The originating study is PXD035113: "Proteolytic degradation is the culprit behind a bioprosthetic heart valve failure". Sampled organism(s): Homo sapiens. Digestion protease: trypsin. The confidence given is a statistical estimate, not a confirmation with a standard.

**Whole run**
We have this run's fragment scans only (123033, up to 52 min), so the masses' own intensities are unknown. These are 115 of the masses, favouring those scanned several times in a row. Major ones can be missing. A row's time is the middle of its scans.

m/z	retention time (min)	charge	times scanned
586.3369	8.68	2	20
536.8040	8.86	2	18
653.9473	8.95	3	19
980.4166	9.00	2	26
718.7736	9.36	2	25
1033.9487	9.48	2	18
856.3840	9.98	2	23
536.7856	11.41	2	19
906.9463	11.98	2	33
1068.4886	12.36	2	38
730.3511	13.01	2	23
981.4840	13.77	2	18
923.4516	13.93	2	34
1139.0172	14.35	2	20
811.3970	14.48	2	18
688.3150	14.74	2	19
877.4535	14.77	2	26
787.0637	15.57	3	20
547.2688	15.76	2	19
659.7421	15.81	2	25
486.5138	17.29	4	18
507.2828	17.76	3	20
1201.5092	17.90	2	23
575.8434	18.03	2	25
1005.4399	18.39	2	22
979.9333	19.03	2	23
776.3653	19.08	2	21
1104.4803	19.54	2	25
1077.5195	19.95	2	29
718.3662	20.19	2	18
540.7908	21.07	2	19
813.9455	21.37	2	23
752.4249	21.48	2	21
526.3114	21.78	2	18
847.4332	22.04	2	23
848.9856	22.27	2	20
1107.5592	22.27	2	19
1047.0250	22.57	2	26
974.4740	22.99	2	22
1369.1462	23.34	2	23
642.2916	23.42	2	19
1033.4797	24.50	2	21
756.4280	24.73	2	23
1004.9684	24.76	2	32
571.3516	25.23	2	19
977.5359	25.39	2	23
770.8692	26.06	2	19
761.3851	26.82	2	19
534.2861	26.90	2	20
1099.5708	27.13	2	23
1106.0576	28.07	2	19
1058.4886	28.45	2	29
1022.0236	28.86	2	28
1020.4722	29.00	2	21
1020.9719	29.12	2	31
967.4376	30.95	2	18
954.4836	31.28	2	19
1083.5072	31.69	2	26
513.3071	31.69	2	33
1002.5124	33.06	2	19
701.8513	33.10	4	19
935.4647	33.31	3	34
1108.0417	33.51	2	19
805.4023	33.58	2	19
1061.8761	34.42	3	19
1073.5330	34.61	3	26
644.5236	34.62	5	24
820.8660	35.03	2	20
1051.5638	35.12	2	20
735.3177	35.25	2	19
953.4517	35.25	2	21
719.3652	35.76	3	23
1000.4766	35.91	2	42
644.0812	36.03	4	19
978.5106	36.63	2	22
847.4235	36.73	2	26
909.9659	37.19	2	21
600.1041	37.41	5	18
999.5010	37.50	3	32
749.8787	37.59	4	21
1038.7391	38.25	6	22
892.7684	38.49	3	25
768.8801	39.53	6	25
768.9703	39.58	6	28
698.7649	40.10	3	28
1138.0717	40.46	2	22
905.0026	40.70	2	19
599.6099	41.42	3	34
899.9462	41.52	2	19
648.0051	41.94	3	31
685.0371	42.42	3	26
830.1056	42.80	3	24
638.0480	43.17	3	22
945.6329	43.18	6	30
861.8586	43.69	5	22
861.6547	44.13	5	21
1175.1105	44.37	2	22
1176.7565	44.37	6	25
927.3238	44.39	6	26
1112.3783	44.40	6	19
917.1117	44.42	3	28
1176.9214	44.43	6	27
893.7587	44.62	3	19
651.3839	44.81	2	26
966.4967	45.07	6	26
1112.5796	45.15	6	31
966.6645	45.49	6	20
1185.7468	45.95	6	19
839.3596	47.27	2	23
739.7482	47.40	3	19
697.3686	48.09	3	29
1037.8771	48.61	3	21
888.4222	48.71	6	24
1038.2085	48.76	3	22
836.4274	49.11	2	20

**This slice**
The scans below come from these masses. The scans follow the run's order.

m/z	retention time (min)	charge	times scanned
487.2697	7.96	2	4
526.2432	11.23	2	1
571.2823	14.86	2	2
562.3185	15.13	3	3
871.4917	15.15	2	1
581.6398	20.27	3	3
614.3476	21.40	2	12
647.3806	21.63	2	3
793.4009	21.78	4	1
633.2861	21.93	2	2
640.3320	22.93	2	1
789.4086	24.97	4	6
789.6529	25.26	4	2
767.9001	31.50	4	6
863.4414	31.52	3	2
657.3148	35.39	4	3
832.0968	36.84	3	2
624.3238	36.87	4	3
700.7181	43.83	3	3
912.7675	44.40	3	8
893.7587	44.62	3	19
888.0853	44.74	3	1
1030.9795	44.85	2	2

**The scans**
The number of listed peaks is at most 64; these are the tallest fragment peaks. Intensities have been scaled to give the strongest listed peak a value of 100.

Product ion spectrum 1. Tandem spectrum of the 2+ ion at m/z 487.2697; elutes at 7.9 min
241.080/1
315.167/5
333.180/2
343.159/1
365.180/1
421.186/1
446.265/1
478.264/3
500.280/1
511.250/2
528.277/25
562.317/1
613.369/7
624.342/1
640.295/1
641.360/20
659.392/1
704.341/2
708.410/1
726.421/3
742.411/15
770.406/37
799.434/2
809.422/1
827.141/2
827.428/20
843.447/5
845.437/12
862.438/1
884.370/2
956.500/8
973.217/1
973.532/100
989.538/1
First choice: LREEIEGK
Confidence: secure, 99%
Fragment ions:
* 315.17 = y3-H2O
* 333.18 = y3
* 446.27 = y4
* 478.26 = parent-H2O++
* 500.28 = a4
* 511.25 = b4-NH3
* 528.28 = b4
* 613.37 = a5
* 624.34 = b5-NH3
* 641.36 = b5
* 704.34 = y6
* 742.41 = a6
* 770.41 = b6
* 799.43 = a7
* 809.42 = b7-H2O
* 827.43 = b7
* 973.53 = parent

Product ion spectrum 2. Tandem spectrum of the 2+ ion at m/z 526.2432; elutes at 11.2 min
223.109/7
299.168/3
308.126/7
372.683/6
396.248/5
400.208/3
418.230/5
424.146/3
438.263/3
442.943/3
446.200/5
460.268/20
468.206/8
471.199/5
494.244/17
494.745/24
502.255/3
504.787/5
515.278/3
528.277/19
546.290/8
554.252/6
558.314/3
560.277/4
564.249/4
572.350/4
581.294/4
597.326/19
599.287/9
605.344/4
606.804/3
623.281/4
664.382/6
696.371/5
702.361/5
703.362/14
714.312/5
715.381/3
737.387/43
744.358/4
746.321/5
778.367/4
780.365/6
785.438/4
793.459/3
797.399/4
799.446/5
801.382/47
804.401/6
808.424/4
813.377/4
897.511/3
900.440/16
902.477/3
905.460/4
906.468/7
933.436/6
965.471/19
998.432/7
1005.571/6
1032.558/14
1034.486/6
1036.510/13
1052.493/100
First choice: SYGM(ox)HWVR
Confidence: probable, 95%
Fragment ions:
* 223.11 = a2
* 299.17 = y4++
* 308.13 = b3
* 372.68 = y5++
* 460.27 = y3
* 494.24 = parent-CH4SO++
* 597.33 = y4
* 737.39 = y6-CH4SO
* 744.36 = y5
* 801.38 = y6

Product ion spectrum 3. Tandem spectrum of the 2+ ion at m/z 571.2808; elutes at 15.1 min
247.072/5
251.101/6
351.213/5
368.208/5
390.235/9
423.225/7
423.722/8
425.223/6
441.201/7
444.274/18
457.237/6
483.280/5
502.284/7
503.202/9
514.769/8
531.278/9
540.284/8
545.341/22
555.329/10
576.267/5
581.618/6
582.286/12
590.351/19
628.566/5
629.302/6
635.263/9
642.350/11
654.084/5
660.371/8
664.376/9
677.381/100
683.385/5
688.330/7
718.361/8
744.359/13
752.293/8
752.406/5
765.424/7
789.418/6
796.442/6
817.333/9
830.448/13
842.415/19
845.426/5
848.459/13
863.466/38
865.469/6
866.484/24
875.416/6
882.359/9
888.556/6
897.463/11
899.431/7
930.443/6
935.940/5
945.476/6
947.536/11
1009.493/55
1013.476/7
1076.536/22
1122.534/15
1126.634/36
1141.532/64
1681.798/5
First choice: DYWSTVKDK
Confidence: secure, 99%
Fragment ions:
* 251.10 = a2
* 390.24 = y3
* 423.23 = y7-H2O++
* 423.72 = y7-NH3++
* 590.35 = y5
* 677.38 = y6
* 863.47 = y7
* 1009.49 = y8-NH3

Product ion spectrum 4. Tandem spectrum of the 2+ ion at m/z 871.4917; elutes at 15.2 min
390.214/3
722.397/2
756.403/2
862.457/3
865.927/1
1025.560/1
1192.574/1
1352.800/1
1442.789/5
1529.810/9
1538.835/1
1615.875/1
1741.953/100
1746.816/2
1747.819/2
First choice: VLSPADKTNVK(cam)AAWGK
Confidence: outside chance, 35%
Fragment ions:
* 390.21 = y3
* 756.40 = y14-H2O++
* 1025.56 = b10
* 1442.79 = y13
* 1529.81 = y14
* 1538.84 = b14
* 1741.95 = parent

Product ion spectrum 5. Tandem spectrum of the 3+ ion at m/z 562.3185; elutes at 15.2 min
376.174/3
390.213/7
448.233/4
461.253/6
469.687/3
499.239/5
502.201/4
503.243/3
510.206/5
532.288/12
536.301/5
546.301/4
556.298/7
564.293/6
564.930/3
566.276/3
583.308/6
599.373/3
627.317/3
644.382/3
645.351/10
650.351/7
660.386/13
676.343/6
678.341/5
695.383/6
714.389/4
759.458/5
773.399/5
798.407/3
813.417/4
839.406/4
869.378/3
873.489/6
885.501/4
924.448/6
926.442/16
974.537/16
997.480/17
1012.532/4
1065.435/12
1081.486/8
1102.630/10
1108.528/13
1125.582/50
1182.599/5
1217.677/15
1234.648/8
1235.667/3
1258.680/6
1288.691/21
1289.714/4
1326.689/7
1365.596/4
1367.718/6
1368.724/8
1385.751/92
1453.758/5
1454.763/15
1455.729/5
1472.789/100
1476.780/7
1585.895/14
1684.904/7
First choice: VLSPADKTNVKAAWGK
Confidence: secure, 99%
Fragment ions:
* 390.21 = y3
* 461.25 = y4
* 532.29 = y5
* 583.31 = b6
* 660.39 = y6
* 759.46 = y7
* 873.49 = y8
* 974.54 = y9
* 1102.63 = y10
* 1217.68 = y11
* 1288.69 = y12
* 1367.72 = y13-H2O
* 1368.72 = y13-NH3
* 1385.75 = y13
* 1454.76 = y14-H2O
* 1472.79 = y14
* 1585.90 = y15
Probable second peptide in the scan: KASYLDC(cam)IR (2+), giving y3 448.23, y5 676.34, b6 678.34, y6 839.41, y7 926.44, y8 997.48

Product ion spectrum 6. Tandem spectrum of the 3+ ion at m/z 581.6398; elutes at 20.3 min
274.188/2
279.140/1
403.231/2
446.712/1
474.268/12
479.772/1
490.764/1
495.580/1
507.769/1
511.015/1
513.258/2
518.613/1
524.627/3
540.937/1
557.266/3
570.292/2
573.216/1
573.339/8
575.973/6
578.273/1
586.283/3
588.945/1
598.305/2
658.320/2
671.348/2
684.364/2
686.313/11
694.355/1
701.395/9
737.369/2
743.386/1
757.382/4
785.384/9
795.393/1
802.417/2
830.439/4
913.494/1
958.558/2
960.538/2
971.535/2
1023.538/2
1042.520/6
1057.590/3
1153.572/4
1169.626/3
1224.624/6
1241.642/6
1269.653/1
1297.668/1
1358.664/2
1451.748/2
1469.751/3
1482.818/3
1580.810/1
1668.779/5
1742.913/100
First choice: (cam)-DRLDEVKEQVAEVR
Confidence: uncertain, 40%
Alternatives: D(cam)RLDEVKEQVAEVR [outside chance, 20%]; DRLD(cam)EVKEQVAEVR [outside chance, 15%]
Localization is not certain.
Fragment ions for the leading candidate:
* 274.19 = y2
* 279.14 = b4++
* 403.23 = y3
* 474.27 = y4
* 479.77 = y8++
* 513.26 = b8-NH3++
* 557.27 = b4
* 573.34 = y5
* 575.97 = parent-NH3+++
* 658.32 = a5
* 684.36 = y6-NH3
* 686.31 = b5
* 701.40 = y6
* 757.38 = a6
* 785.38 = b6
* 830.44 = y7
* 1042.52 = b8
* 1057.59 = y9
* 1169.63 = y10-NH3
* 1269.65 = b10
* 1742.91 = parent

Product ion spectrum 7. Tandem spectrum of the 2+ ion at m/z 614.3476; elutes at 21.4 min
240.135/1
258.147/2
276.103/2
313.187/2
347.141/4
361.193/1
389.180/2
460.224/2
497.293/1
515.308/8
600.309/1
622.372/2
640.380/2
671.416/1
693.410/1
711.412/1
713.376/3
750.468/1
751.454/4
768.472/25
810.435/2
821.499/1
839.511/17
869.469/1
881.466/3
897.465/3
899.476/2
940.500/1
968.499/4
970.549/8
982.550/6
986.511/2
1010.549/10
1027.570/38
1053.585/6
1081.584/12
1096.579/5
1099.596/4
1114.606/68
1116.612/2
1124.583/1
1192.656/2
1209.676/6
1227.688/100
First choice: ISGMAPRPSLAK
Confidence: secure, 99%
Fragment ions:
* 240.14 = b3-H2O
* 258.15 = b3
* 276.10 = internal-SGM
* 347.14 = internal-SGMA
* 361.19 = a4
* 389.18 = b4
* 460.22 = b5
* 622.37 = internal-PRPSLA
* 671.42 = y6
* 713.38 = b7
* 750.47 = y7-H2O
* 751.45 = y7-NH3
* 768.47 = y7
* 810.44 = b8
* 821.50 = y8-H2O
* 839.51 = y8
* 869.47 = a9
* 897.47 = b9
* 970.55 = y9
* 982.55 = a10
* 1010.55 = b10
* 1027.57 = y10
* 1053.59 = a11
* 1081.58 = b11
* 1096.58 = y11-H2O
* 1114.61 = y11
* 1227.69 = parent

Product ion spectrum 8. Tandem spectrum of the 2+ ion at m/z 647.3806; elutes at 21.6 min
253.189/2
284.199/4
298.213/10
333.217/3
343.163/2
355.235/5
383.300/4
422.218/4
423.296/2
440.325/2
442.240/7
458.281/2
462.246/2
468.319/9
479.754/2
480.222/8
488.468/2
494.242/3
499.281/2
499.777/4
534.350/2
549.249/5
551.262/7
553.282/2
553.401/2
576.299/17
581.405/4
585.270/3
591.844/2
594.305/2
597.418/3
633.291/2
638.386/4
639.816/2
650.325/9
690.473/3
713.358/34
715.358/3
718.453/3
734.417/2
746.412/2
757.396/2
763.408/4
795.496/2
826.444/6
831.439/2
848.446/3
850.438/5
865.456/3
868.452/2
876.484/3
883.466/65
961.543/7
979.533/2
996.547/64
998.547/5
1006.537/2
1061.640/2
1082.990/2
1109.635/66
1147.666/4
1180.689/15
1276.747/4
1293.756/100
First choice: LAILGIHNEVSK
Confidence: secure, 99%
Fragment ions:
* 284.20 = internal-ILG
* 298.21 = b3
* 333.22 = y3
* 343.16 = internal-NEV
* 355.24 = internal-AILG
* 422.22 = internal-GIHN
* 440.33 = a5
* 442.24 = y8++
* 468.32 = b5
* 480.22 = internal-HNEV
* 576.30 = y5
* 581.41 = b6
* 638.39 = parent-H2O++
* 690.47 = a7
* 713.36 = y6
* 718.45 = b7
* 826.44 = y7
* 865.46 = y8-H2O
* 883.47 = y8
* 961.54 = b9
* 979.53 = y9-NH3
* 996.55 = y9
* 1109.64 = y10
* 1147.67 = b11
* 1180.69 = y11
* 1293.76 = parent

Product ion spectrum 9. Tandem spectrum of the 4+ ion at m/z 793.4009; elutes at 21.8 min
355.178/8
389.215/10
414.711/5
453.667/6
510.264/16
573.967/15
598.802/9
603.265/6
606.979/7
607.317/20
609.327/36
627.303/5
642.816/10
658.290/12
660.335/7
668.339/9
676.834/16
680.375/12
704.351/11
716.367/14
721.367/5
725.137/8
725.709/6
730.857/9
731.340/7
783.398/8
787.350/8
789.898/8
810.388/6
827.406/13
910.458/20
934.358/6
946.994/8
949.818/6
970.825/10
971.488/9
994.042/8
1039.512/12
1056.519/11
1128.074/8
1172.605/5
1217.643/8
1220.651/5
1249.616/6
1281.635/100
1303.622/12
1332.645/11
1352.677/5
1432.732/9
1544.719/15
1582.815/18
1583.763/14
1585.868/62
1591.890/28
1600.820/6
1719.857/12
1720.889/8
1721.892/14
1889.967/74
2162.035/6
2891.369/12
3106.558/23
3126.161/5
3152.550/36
First choice: FLQEQGHRAEATTLHVAPQGTAM(ox)AVSTFR
Confidence: probable, 90%
Fragment ions:
* 389.22 = b3
* 510.26 = y4
* 573.97 = b15+++
* 598.80 = b10++
* 606.98 = b16+++
* 609.33 = y5
* 676.83 = y13++
* 680.38 = y6
* 725.71 = y21+++
* 783.40 = b14-NH3++
* 810.39 = y7-NH3
* 827.41 = y7
* 970.83 = y27+++
* 1056.52 = y10
* 1128.07 = b21-H2O++
* 1172.61 = b22++
* 1249.62 = b11-H2O
* 1281.64 = y12
* 1352.68 = y13
* 1582.82 = b14
* 1719.86 = b15
* 1889.97 = b17

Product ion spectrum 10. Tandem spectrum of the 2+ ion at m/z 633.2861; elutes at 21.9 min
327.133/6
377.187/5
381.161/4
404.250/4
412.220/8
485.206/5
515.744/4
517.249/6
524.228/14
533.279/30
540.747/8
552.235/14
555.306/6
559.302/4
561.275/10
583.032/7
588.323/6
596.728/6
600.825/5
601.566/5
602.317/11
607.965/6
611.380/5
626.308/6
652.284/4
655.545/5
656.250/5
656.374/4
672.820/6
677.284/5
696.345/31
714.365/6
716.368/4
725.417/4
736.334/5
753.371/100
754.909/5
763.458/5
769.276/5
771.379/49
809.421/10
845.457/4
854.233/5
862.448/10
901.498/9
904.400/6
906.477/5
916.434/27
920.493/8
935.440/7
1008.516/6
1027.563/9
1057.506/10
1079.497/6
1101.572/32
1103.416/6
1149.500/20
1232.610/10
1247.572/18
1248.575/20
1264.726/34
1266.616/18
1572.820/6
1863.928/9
First choice: unidentified

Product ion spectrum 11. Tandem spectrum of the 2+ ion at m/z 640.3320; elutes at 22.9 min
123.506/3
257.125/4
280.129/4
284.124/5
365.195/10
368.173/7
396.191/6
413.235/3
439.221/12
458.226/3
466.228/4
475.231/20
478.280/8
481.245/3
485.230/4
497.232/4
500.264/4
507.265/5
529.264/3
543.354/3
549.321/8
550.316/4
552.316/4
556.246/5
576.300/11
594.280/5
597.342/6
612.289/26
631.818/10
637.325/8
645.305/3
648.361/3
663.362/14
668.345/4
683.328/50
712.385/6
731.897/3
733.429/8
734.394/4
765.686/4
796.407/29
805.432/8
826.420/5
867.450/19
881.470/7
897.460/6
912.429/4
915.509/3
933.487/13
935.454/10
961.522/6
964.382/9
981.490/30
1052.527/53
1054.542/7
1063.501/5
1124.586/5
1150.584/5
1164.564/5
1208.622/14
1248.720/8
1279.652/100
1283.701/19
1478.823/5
First choice: AGVANALAHRYH
Confidence: probable, 90%
Fragment ions:
* 466.23 = b6-H2O
* 475.23 = y3
* 478.28 = internal-LAHR
* 576.30 = y10++
* 594.28 = y4-H2O
* 612.29 = y4
* 631.82 = parent-NH3++
* 683.33 = y5
* 796.41 = y6
* 805.43 = b9
* 867.45 = y7
* 961.52 = b10
* 981.49 = y8
* 1052.53 = y9
* 1124.59 = b11
* 1208.62 = y11
* 1279.65 = parent

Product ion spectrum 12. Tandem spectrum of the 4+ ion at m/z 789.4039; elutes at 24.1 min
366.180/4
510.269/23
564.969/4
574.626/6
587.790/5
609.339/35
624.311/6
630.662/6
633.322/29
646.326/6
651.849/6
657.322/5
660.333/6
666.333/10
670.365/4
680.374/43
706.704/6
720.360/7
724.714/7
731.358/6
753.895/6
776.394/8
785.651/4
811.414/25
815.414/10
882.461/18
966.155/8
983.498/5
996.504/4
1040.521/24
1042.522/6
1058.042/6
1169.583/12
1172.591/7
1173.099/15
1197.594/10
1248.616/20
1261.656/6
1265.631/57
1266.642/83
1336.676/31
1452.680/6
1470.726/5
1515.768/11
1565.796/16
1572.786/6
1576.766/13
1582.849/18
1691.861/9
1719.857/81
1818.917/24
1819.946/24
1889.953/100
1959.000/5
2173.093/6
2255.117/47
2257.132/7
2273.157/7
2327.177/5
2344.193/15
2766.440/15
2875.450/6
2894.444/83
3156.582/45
Relative to scan 9, the neutral mass is about 15.99 Da lighter. Shared peaks include that scan's b15, b17, b22++, y4, y5 and y6. Shifted by that mass: scan 9's y7 to 811.41, y10 to 1040.52, y12 to 1265.63, y13 to 1336.68.
First choice: FLQEQGHRAEATTLHVAPQGTAMAVSTFR
Confidence: secure, 99%
Fragment ions:
* 510.27 = y4
* 609.34 = y5
* 624.31 = y12-H2O++
* 630.66 = b17+++
* 633.32 = y12++
* 646.33 = b5
* 660.33 = y13-NH3++
* 680.37 = y6
* 720.36 = y21+++
* 724.71 = b20+++
* 811.41 = y7
* 882.46 = y8
* 983.50 = y9
* 996.50 = b8
* 1040.52 = y10
* 1058.04 = b19++
* 1172.59 = b22++
* 1173.10 = b22++ M+1
* 1248.62 = y12-NH3
* 1265.63 = y12
* 1266.64 = y12 M+1
* 1336.68 = y13
* 1452.68 = b13-NH3
* 1565.80 = b14-NH3
* 1572.79 = y15
* 1691.86 = a15
* 1719.86 = b15
* 1818.92 = b16
* 1889.95 = b17
* 1959.00 = y19
* 2255.12 = b21-H2O
* 2273.16 = b21
* 2327.18 = b22-NH3
* 2344.19 = b22
* 2894.44 = y27

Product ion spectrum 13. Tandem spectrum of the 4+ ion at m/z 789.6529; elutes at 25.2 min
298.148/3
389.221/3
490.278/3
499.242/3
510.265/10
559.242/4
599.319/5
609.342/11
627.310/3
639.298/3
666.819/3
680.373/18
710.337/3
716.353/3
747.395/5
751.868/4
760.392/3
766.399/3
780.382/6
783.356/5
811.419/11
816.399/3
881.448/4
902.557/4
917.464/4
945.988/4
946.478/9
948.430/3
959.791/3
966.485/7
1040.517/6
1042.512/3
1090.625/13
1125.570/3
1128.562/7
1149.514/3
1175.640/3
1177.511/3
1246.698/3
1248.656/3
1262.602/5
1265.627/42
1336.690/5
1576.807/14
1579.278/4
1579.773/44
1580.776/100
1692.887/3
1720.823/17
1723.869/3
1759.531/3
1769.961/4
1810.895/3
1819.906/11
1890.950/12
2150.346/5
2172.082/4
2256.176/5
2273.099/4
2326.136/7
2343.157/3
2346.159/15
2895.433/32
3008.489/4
Compared with scan 12, this peptide measures about 1.00 Da heavier. Recurring here: scan 12's y4, y5, y6, y7, y10, y12 and y13. Shifted by that mass: that scan's b15 to 1720.82, b16 to 1819.91, b17 to 1890.95, y27 to 2895.43.
First choice: FLQEQ(deam)GHRAEATTLHVAPQGTAMAVSTFR
Confidence: favoured, 75%
Alternatives: FLQ(deam)EQGHRAEATTLHVAPQGTAMAVSTFR [outside chance, 5%]
Localization is not certain.
Fragment ions for the leading candidate:
* 389.22 = b3
* 499.24 = b8++
* 510.27 = y4
* 609.34 = y5
* 680.37 = y6
* 811.42 = y7
* 945.99 = b17++
* 966.49 = y9-NH3
* 1040.52 = y10
* 1128.56 = b21-H2O++
* 1265.63 = y12
* 1336.69 = y13
* 1720.82 = b15
* 1819.91 = b16
* 1890.95 = b17
* 2895.43 = y27
* 3008.49 = y28

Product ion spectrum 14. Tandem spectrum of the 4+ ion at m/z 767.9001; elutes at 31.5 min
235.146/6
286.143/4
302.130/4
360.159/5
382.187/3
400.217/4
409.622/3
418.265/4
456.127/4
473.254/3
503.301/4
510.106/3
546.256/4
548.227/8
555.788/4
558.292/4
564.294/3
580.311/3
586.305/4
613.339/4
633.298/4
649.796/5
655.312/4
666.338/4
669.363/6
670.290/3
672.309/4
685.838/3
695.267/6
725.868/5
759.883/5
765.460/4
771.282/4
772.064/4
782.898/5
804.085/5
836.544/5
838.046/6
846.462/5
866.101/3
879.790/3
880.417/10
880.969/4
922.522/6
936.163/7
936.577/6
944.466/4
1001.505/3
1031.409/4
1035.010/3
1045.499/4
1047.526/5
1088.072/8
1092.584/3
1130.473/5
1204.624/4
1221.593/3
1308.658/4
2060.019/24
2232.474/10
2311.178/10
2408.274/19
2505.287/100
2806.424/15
First choice: YVAVMPPHIGDQPLTGAYTVTLDGRGPSR
Confidence: uncertain, 60%
Fragment ions:
* 235.15 = a2
* 286.14 = internal-IGD
* 564.29 = b5
* 759.88 = b14++
* 880.97 = y17++
* 936.16 = y27+++
* 1047.53 = b10-H2O
* 1204.62 = y23++
* 1308.66 = b12
* 2311.18 = y22
* 2408.27 = y23
* 2505.29 = y24
* 2806.42 = y27

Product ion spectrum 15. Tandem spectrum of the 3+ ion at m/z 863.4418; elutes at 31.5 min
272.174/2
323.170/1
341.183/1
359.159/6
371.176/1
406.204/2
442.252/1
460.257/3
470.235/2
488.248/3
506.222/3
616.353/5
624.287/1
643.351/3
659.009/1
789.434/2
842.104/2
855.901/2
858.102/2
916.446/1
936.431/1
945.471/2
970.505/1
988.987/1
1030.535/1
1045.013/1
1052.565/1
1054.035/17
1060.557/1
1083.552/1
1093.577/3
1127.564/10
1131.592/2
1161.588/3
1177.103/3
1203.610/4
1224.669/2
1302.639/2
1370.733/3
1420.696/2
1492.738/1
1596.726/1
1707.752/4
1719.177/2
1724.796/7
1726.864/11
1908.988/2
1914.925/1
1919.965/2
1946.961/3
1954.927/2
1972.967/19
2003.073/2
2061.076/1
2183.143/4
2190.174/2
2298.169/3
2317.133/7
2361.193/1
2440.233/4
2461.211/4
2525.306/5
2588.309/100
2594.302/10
First choice: KYNPIPSVQLM(ox)GNGFHFLAGEPR
Confidence: probable, 90%
Fragment ions:
* 272.17 = y2
* 406.20 = b3
* 616.35 = b5
* 789.43 = y7
* 1030.54 = b18++
* 1083.55 = y20-NH3++
* 1908.99 = y18-CH4SO
* 1946.96 = b17
* 1954.93 = y18-H2O
* 1972.97 = y18
* 2183.14 = y20
* 2317.13 = b21

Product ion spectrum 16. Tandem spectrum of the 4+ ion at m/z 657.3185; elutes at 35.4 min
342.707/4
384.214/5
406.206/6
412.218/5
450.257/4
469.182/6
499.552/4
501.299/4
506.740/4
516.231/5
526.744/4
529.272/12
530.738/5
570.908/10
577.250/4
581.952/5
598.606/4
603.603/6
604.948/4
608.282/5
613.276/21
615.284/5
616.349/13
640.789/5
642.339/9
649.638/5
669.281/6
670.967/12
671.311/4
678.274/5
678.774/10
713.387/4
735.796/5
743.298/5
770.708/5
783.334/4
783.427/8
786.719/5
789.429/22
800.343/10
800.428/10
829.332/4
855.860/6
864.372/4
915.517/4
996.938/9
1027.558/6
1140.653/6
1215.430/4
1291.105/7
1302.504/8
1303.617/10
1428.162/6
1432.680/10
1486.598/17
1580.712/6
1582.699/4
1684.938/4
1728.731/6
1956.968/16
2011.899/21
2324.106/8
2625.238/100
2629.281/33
First choice: unassigned

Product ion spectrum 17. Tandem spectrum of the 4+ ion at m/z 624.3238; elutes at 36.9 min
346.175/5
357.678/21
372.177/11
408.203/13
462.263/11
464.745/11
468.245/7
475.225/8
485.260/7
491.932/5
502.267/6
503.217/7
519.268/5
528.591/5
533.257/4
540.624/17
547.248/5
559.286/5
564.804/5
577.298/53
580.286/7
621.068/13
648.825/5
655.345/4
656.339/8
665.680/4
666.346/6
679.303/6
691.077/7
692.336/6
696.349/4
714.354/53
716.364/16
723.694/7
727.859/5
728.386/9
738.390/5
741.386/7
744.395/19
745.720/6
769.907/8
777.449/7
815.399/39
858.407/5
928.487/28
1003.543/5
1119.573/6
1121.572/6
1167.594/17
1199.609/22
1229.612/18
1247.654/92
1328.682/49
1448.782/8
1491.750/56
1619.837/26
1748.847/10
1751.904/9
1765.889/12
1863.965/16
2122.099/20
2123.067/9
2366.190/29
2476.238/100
First choice: KMLEEIMKYEASILTHDSSIR
Confidence: secure, 99%
Fragment ions:
* 357.68 = y6++
* 372.18 = internal-LEE
* 408.20 = y7++
* 462.26 = y4
* 464.75 = y8++
* 485.26 = internal-LEEI
* 502.27 = b4
* 503.22 = internal-MLEE
* 540.62 = y14+++
* 559.29 = y5-H2O
* 564.80 = y10++
* 577.30 = y5
* 656.34 = y12-NH3++
* 696.35 = y6-H2O
* 714.35 = y6
* 744.40 = b6
* 745.72 = y19+++
* 815.40 = y7
* 858.41 = b7-NH3
* 928.49 = y8
* 1003.54 = b8
* 1328.68 = y12
* 1491.75 = y13
* 1619.84 = y14
* 1863.97 = y16
* 2366.19 = y20

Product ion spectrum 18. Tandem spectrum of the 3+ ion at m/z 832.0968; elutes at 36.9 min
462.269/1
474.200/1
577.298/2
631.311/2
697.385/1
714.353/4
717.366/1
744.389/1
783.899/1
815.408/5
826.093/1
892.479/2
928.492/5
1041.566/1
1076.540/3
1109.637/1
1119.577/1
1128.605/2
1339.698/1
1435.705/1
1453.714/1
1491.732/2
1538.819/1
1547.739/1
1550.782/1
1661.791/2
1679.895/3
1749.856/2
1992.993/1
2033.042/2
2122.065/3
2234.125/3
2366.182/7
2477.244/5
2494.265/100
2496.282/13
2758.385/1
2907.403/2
The same neutral mass as scan 17, in a different charge state and at about the same time. Shared peaks include scan 17's b6, y4, y5, y6, y7, y8, y13 and y20.
First choice: KMLEEIMKYEASILTHDSSIR
Confidence: secure, 99%
Fragment ions:
* 462.27 = y4
* 577.30 = y5
* 631.31 = b5
* 714.35 = y6
* 744.39 = b6
* 783.90 = b13++
* 815.41 = y7
* 826.09 = parent-H2O+++
* 928.49 = y8
* 1041.57 = y9
* 1128.61 = y10
* 1435.71 = b12-H2O
* 1453.71 = b12
* 1491.73 = y13
* 1679.90 = b14
* 1992.99 = y17
* 2033.04 = b17
* 2122.07 = y18
* 2366.18 = y20
* 2494.27 = parent

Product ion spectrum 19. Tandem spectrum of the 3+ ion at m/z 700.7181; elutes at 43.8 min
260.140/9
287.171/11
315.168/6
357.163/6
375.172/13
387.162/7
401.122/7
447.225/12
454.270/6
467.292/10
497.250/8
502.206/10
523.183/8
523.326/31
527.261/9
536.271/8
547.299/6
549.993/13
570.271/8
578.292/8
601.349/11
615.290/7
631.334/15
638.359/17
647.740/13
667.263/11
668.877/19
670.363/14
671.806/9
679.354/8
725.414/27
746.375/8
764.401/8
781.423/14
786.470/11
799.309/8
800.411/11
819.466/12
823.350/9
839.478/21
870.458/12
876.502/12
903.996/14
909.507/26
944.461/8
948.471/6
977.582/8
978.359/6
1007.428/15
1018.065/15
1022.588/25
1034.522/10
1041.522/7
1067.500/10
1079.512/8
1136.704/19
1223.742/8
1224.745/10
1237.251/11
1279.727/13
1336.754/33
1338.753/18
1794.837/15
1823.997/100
First choice: LYSTWIGGSILASLDTFKK
Confidence: probable, 90%
Fragment ions:
* 315.17 = internal-IGGS
* 447.23 = b4-H2O
* 523.33 = y4
* 638.36 = y5
* 668.88 = y13++
* 725.41 = y14++
* 764.40 = b6
* 904.00 = y17-NH3++
* 909.51 = y8
* 1022.59 = y9
* 1279.73 = y12
* 1336.75 = y13
* 1824.00 = y17

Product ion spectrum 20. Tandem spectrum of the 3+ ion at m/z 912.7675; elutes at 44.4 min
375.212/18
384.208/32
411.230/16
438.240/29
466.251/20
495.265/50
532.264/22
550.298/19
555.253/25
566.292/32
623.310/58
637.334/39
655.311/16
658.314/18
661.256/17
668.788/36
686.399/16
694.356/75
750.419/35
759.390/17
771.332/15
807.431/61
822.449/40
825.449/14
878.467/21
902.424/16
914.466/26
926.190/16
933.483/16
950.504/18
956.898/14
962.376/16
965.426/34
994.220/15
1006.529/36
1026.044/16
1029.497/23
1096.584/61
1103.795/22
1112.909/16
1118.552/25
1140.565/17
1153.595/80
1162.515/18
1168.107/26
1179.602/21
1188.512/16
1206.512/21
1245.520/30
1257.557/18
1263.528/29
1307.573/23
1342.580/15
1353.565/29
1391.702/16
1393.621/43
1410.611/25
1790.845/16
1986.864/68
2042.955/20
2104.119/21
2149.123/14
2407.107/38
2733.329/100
First choice: YYGGGYGSTQATFMVFQALAQYQK(cam)
Confidence: outside chance, 25%
Fragment ions:
* 495.27 = y3
* 623.31 = y4
* 661.26 = b6
* 694.36 = y5
* 807.43 = y6
* 878.47 = y7
* 1006.53 = y8
* 1029.50 = y18-H2O++
* 1153.60 = y9
* 1188.51 = b12-H2O
* 1206.51 = b12
* 1353.57 = b13
* 2042.96 = b19

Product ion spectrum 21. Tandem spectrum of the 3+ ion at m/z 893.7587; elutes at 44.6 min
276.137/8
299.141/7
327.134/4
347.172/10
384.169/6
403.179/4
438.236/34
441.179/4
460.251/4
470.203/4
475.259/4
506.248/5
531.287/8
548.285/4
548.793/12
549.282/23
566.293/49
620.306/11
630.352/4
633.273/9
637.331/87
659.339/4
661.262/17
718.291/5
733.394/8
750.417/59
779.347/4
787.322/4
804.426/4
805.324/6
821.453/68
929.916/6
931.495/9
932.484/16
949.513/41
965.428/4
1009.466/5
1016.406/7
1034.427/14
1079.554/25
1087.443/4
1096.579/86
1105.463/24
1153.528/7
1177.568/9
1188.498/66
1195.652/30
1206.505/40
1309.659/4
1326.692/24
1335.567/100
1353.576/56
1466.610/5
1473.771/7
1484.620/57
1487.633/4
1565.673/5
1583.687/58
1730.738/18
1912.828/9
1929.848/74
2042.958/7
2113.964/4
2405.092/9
First choice: YYGGGYGSTQATFMVFQALAQYQK
Confidence: secure, 99%
Fragment ions:
* 276.14 = internal-FQ
* 299.14 = a2
* 327.13 = b2
* 347.17 = internal-FQA
* 438.24 = y3
* 441.18 = b4
* 475.26 = y8++
* 506.25 = internal-MVFQ
* 548.29 = y4-H2O
* 548.79 = y9++
* 566.29 = y4
* 620.31 = y5-NH3
* 637.33 = y5
* 661.26 = b6
* 718.29 = b7
* 733.39 = y6-NH3
* 750.42 = y6
* 804.43 = y7-NH3
* 805.32 = b8
* 821.45 = y7
* 932.48 = y8-NH3
* 949.51 = y8
* 1016.41 = b10-H2O
* 1034.43 = b10
* 1079.55 = y9-NH3
* 1087.44 = b11-H2O
* 1096.58 = y9
* 1105.46 = b11
* 1188.50 = b12-H2O
* 1195.65 = y10
* 1206.51 = b12
* 1309.66 = y11-NH3
* 1326.69 = y11
* 1335.57 = b13-H2O
* 1353.58 = b13
* 1466.61 = b14-H2O
* 1473.77 = y12
* 1484.62 = b14
* 1565.67 = b15-H2O
* 1583.69 = b15
* 1730.74 = b16
* 1912.83 = b18-NH3
* 1929.85 = b18
* 2042.96 = b19
* 2113.96 = b20
* 2405.09 = b22

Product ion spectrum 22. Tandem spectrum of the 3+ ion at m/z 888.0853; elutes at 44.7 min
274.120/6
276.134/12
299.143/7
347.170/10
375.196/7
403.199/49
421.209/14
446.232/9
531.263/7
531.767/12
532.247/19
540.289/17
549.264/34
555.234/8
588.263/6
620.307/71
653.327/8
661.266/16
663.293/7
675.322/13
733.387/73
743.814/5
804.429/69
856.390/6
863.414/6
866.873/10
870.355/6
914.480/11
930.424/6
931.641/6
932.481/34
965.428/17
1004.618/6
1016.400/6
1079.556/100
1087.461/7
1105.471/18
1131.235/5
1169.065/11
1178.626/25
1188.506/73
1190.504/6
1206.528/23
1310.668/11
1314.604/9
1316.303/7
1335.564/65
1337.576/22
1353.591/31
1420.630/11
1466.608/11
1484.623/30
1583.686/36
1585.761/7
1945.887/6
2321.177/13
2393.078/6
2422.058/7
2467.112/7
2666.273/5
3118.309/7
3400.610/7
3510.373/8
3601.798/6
Against scan 21, this peptide measures about 17.02 Da lighter. Recurring here: that scan's b6, b11, b12, b13, b14 and b15. Moved by the same mass: scan 21's y3 to 421.21, y4 to 549.26, y5 to 620.31, y6 to 733.39, y7 to 804.43.
First choice: YYGGGYGSTQATFMVFQALAQYQ(-nh3)K
Confidence: favoured, 65%
Alternatives: YYGGGYGSTQATFMVFQALAQ(-nh3)YQK [outside chance, 10%]
Localization is not certain.
Fragment ions for the leading candidate:
* 276.13 = internal-FQ
* 299.14 = a2
* 403.20 = y3-H2O
* 421.21 = y3
* 531.77 = y9-NH3++
* 532.25 = y4-NH3
* 540.29 = y9++
* 549.26 = y4
* 620.31 = y5
* 661.27 = b6
* 733.39 = y6
* 804.43 = y7
* 932.48 = y8
* 1016.40 = b10-H2O
* 1079.56 = y9
* 1087.46 = b11-H2O
* 1105.47 = b11
* 1178.63 = y10
* 1188.51 = b12-H2O
* 1206.53 = b12
* 1335.56 = b13-H2O
* 1353.59 = b13
* 1466.61 = b14-H2O
* 1484.62 = b14
* 1583.69 = b15

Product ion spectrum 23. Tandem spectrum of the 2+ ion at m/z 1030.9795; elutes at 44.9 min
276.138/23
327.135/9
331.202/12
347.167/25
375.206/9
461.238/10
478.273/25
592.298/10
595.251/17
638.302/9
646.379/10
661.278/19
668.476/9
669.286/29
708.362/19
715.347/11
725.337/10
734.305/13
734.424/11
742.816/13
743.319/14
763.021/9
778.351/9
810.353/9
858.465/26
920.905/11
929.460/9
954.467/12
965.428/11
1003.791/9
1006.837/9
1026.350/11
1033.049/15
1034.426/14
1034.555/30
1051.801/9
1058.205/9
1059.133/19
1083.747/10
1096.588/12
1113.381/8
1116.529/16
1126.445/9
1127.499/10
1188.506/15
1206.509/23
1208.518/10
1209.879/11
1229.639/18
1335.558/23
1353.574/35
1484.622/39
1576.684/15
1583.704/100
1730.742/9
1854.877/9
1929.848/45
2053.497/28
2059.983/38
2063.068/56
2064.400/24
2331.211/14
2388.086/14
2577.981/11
Compared with scan 21, the neutral mass is about 618.31 Da lighter. Recurring here: that scan's b2, b10, b12, b13, b14, b15, b16 and b18. Moved by the same mass: scan 21's y8 to 331.20 (y3 here), y9 to 478.27 (y4 here).
First choice: YYGGGYGSTQATFMVFQAL
Confidence: probable, 90%
Fragment ions:
* 327.14 = b2
* 331.20 = y3
* 375.21 = internal-VFQ
* 461.24 = y4-NH3
* 478.27 = y4
* 708.36 = y6
* 1034.43 = b10
* 1188.51 = b12-H2O
* 1206.51 = b12
* 1335.56 = b13-H2O
* 1353.57 = b13
* 1484.62 = b14
* 1583.70 = b15
* 1730.74 = b16
* 1929.85 = b18

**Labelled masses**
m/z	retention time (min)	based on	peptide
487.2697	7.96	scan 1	LREEIEGK
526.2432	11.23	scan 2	SYGM(ox)HWVR
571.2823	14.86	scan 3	DYWSTVKDK
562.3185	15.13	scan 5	VLSPADKTNVKAAWGK
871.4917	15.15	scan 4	VLSPADKTNVK(cam)AAWGK (only a guess)
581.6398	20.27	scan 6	(cam)-DRLDEVKEQVAEVR (only a guess)
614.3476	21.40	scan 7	ISGMAPRPSLAK
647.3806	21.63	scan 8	LAILGIHNEVSK
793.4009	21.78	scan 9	FLQEQGHRAEATTLHVAPQGTAM(ox)AVSTFR
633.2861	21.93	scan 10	not assigned
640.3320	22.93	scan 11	AGVANALAHRYH
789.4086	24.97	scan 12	FLQEQGHRAEATTLHVAPQGTAMAVSTFR
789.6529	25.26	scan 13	FLQEQ(deam)GHRAEATTLHVAPQGTAMAVSTFR (uncertain)
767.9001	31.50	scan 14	YVAVMPPHIGDQPLTGAYTVTLDGRGPSR (uncertain)
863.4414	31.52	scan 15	KYNPIPSVQLM(ox)GNGFHFLAGEPR
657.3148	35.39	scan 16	not assigned
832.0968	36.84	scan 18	KMLEEIMKYEASILTHDSSIR
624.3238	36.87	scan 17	KMLEEIMKYEASILTHDSSIR
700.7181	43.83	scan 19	LYSTWIGGSILASLDTFKK
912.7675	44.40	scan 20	YYGGGYGSTQATFMVFQALAQYQK(cam) (only a guess)
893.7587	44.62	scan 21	YYGGGYGSTQATFMVFQALAQYQK
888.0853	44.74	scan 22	YYGGGYGSTQATFMVFQALAQYQ(-nh3)K (uncertain)
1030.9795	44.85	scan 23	YYGGGYGSTQATFMVFQAL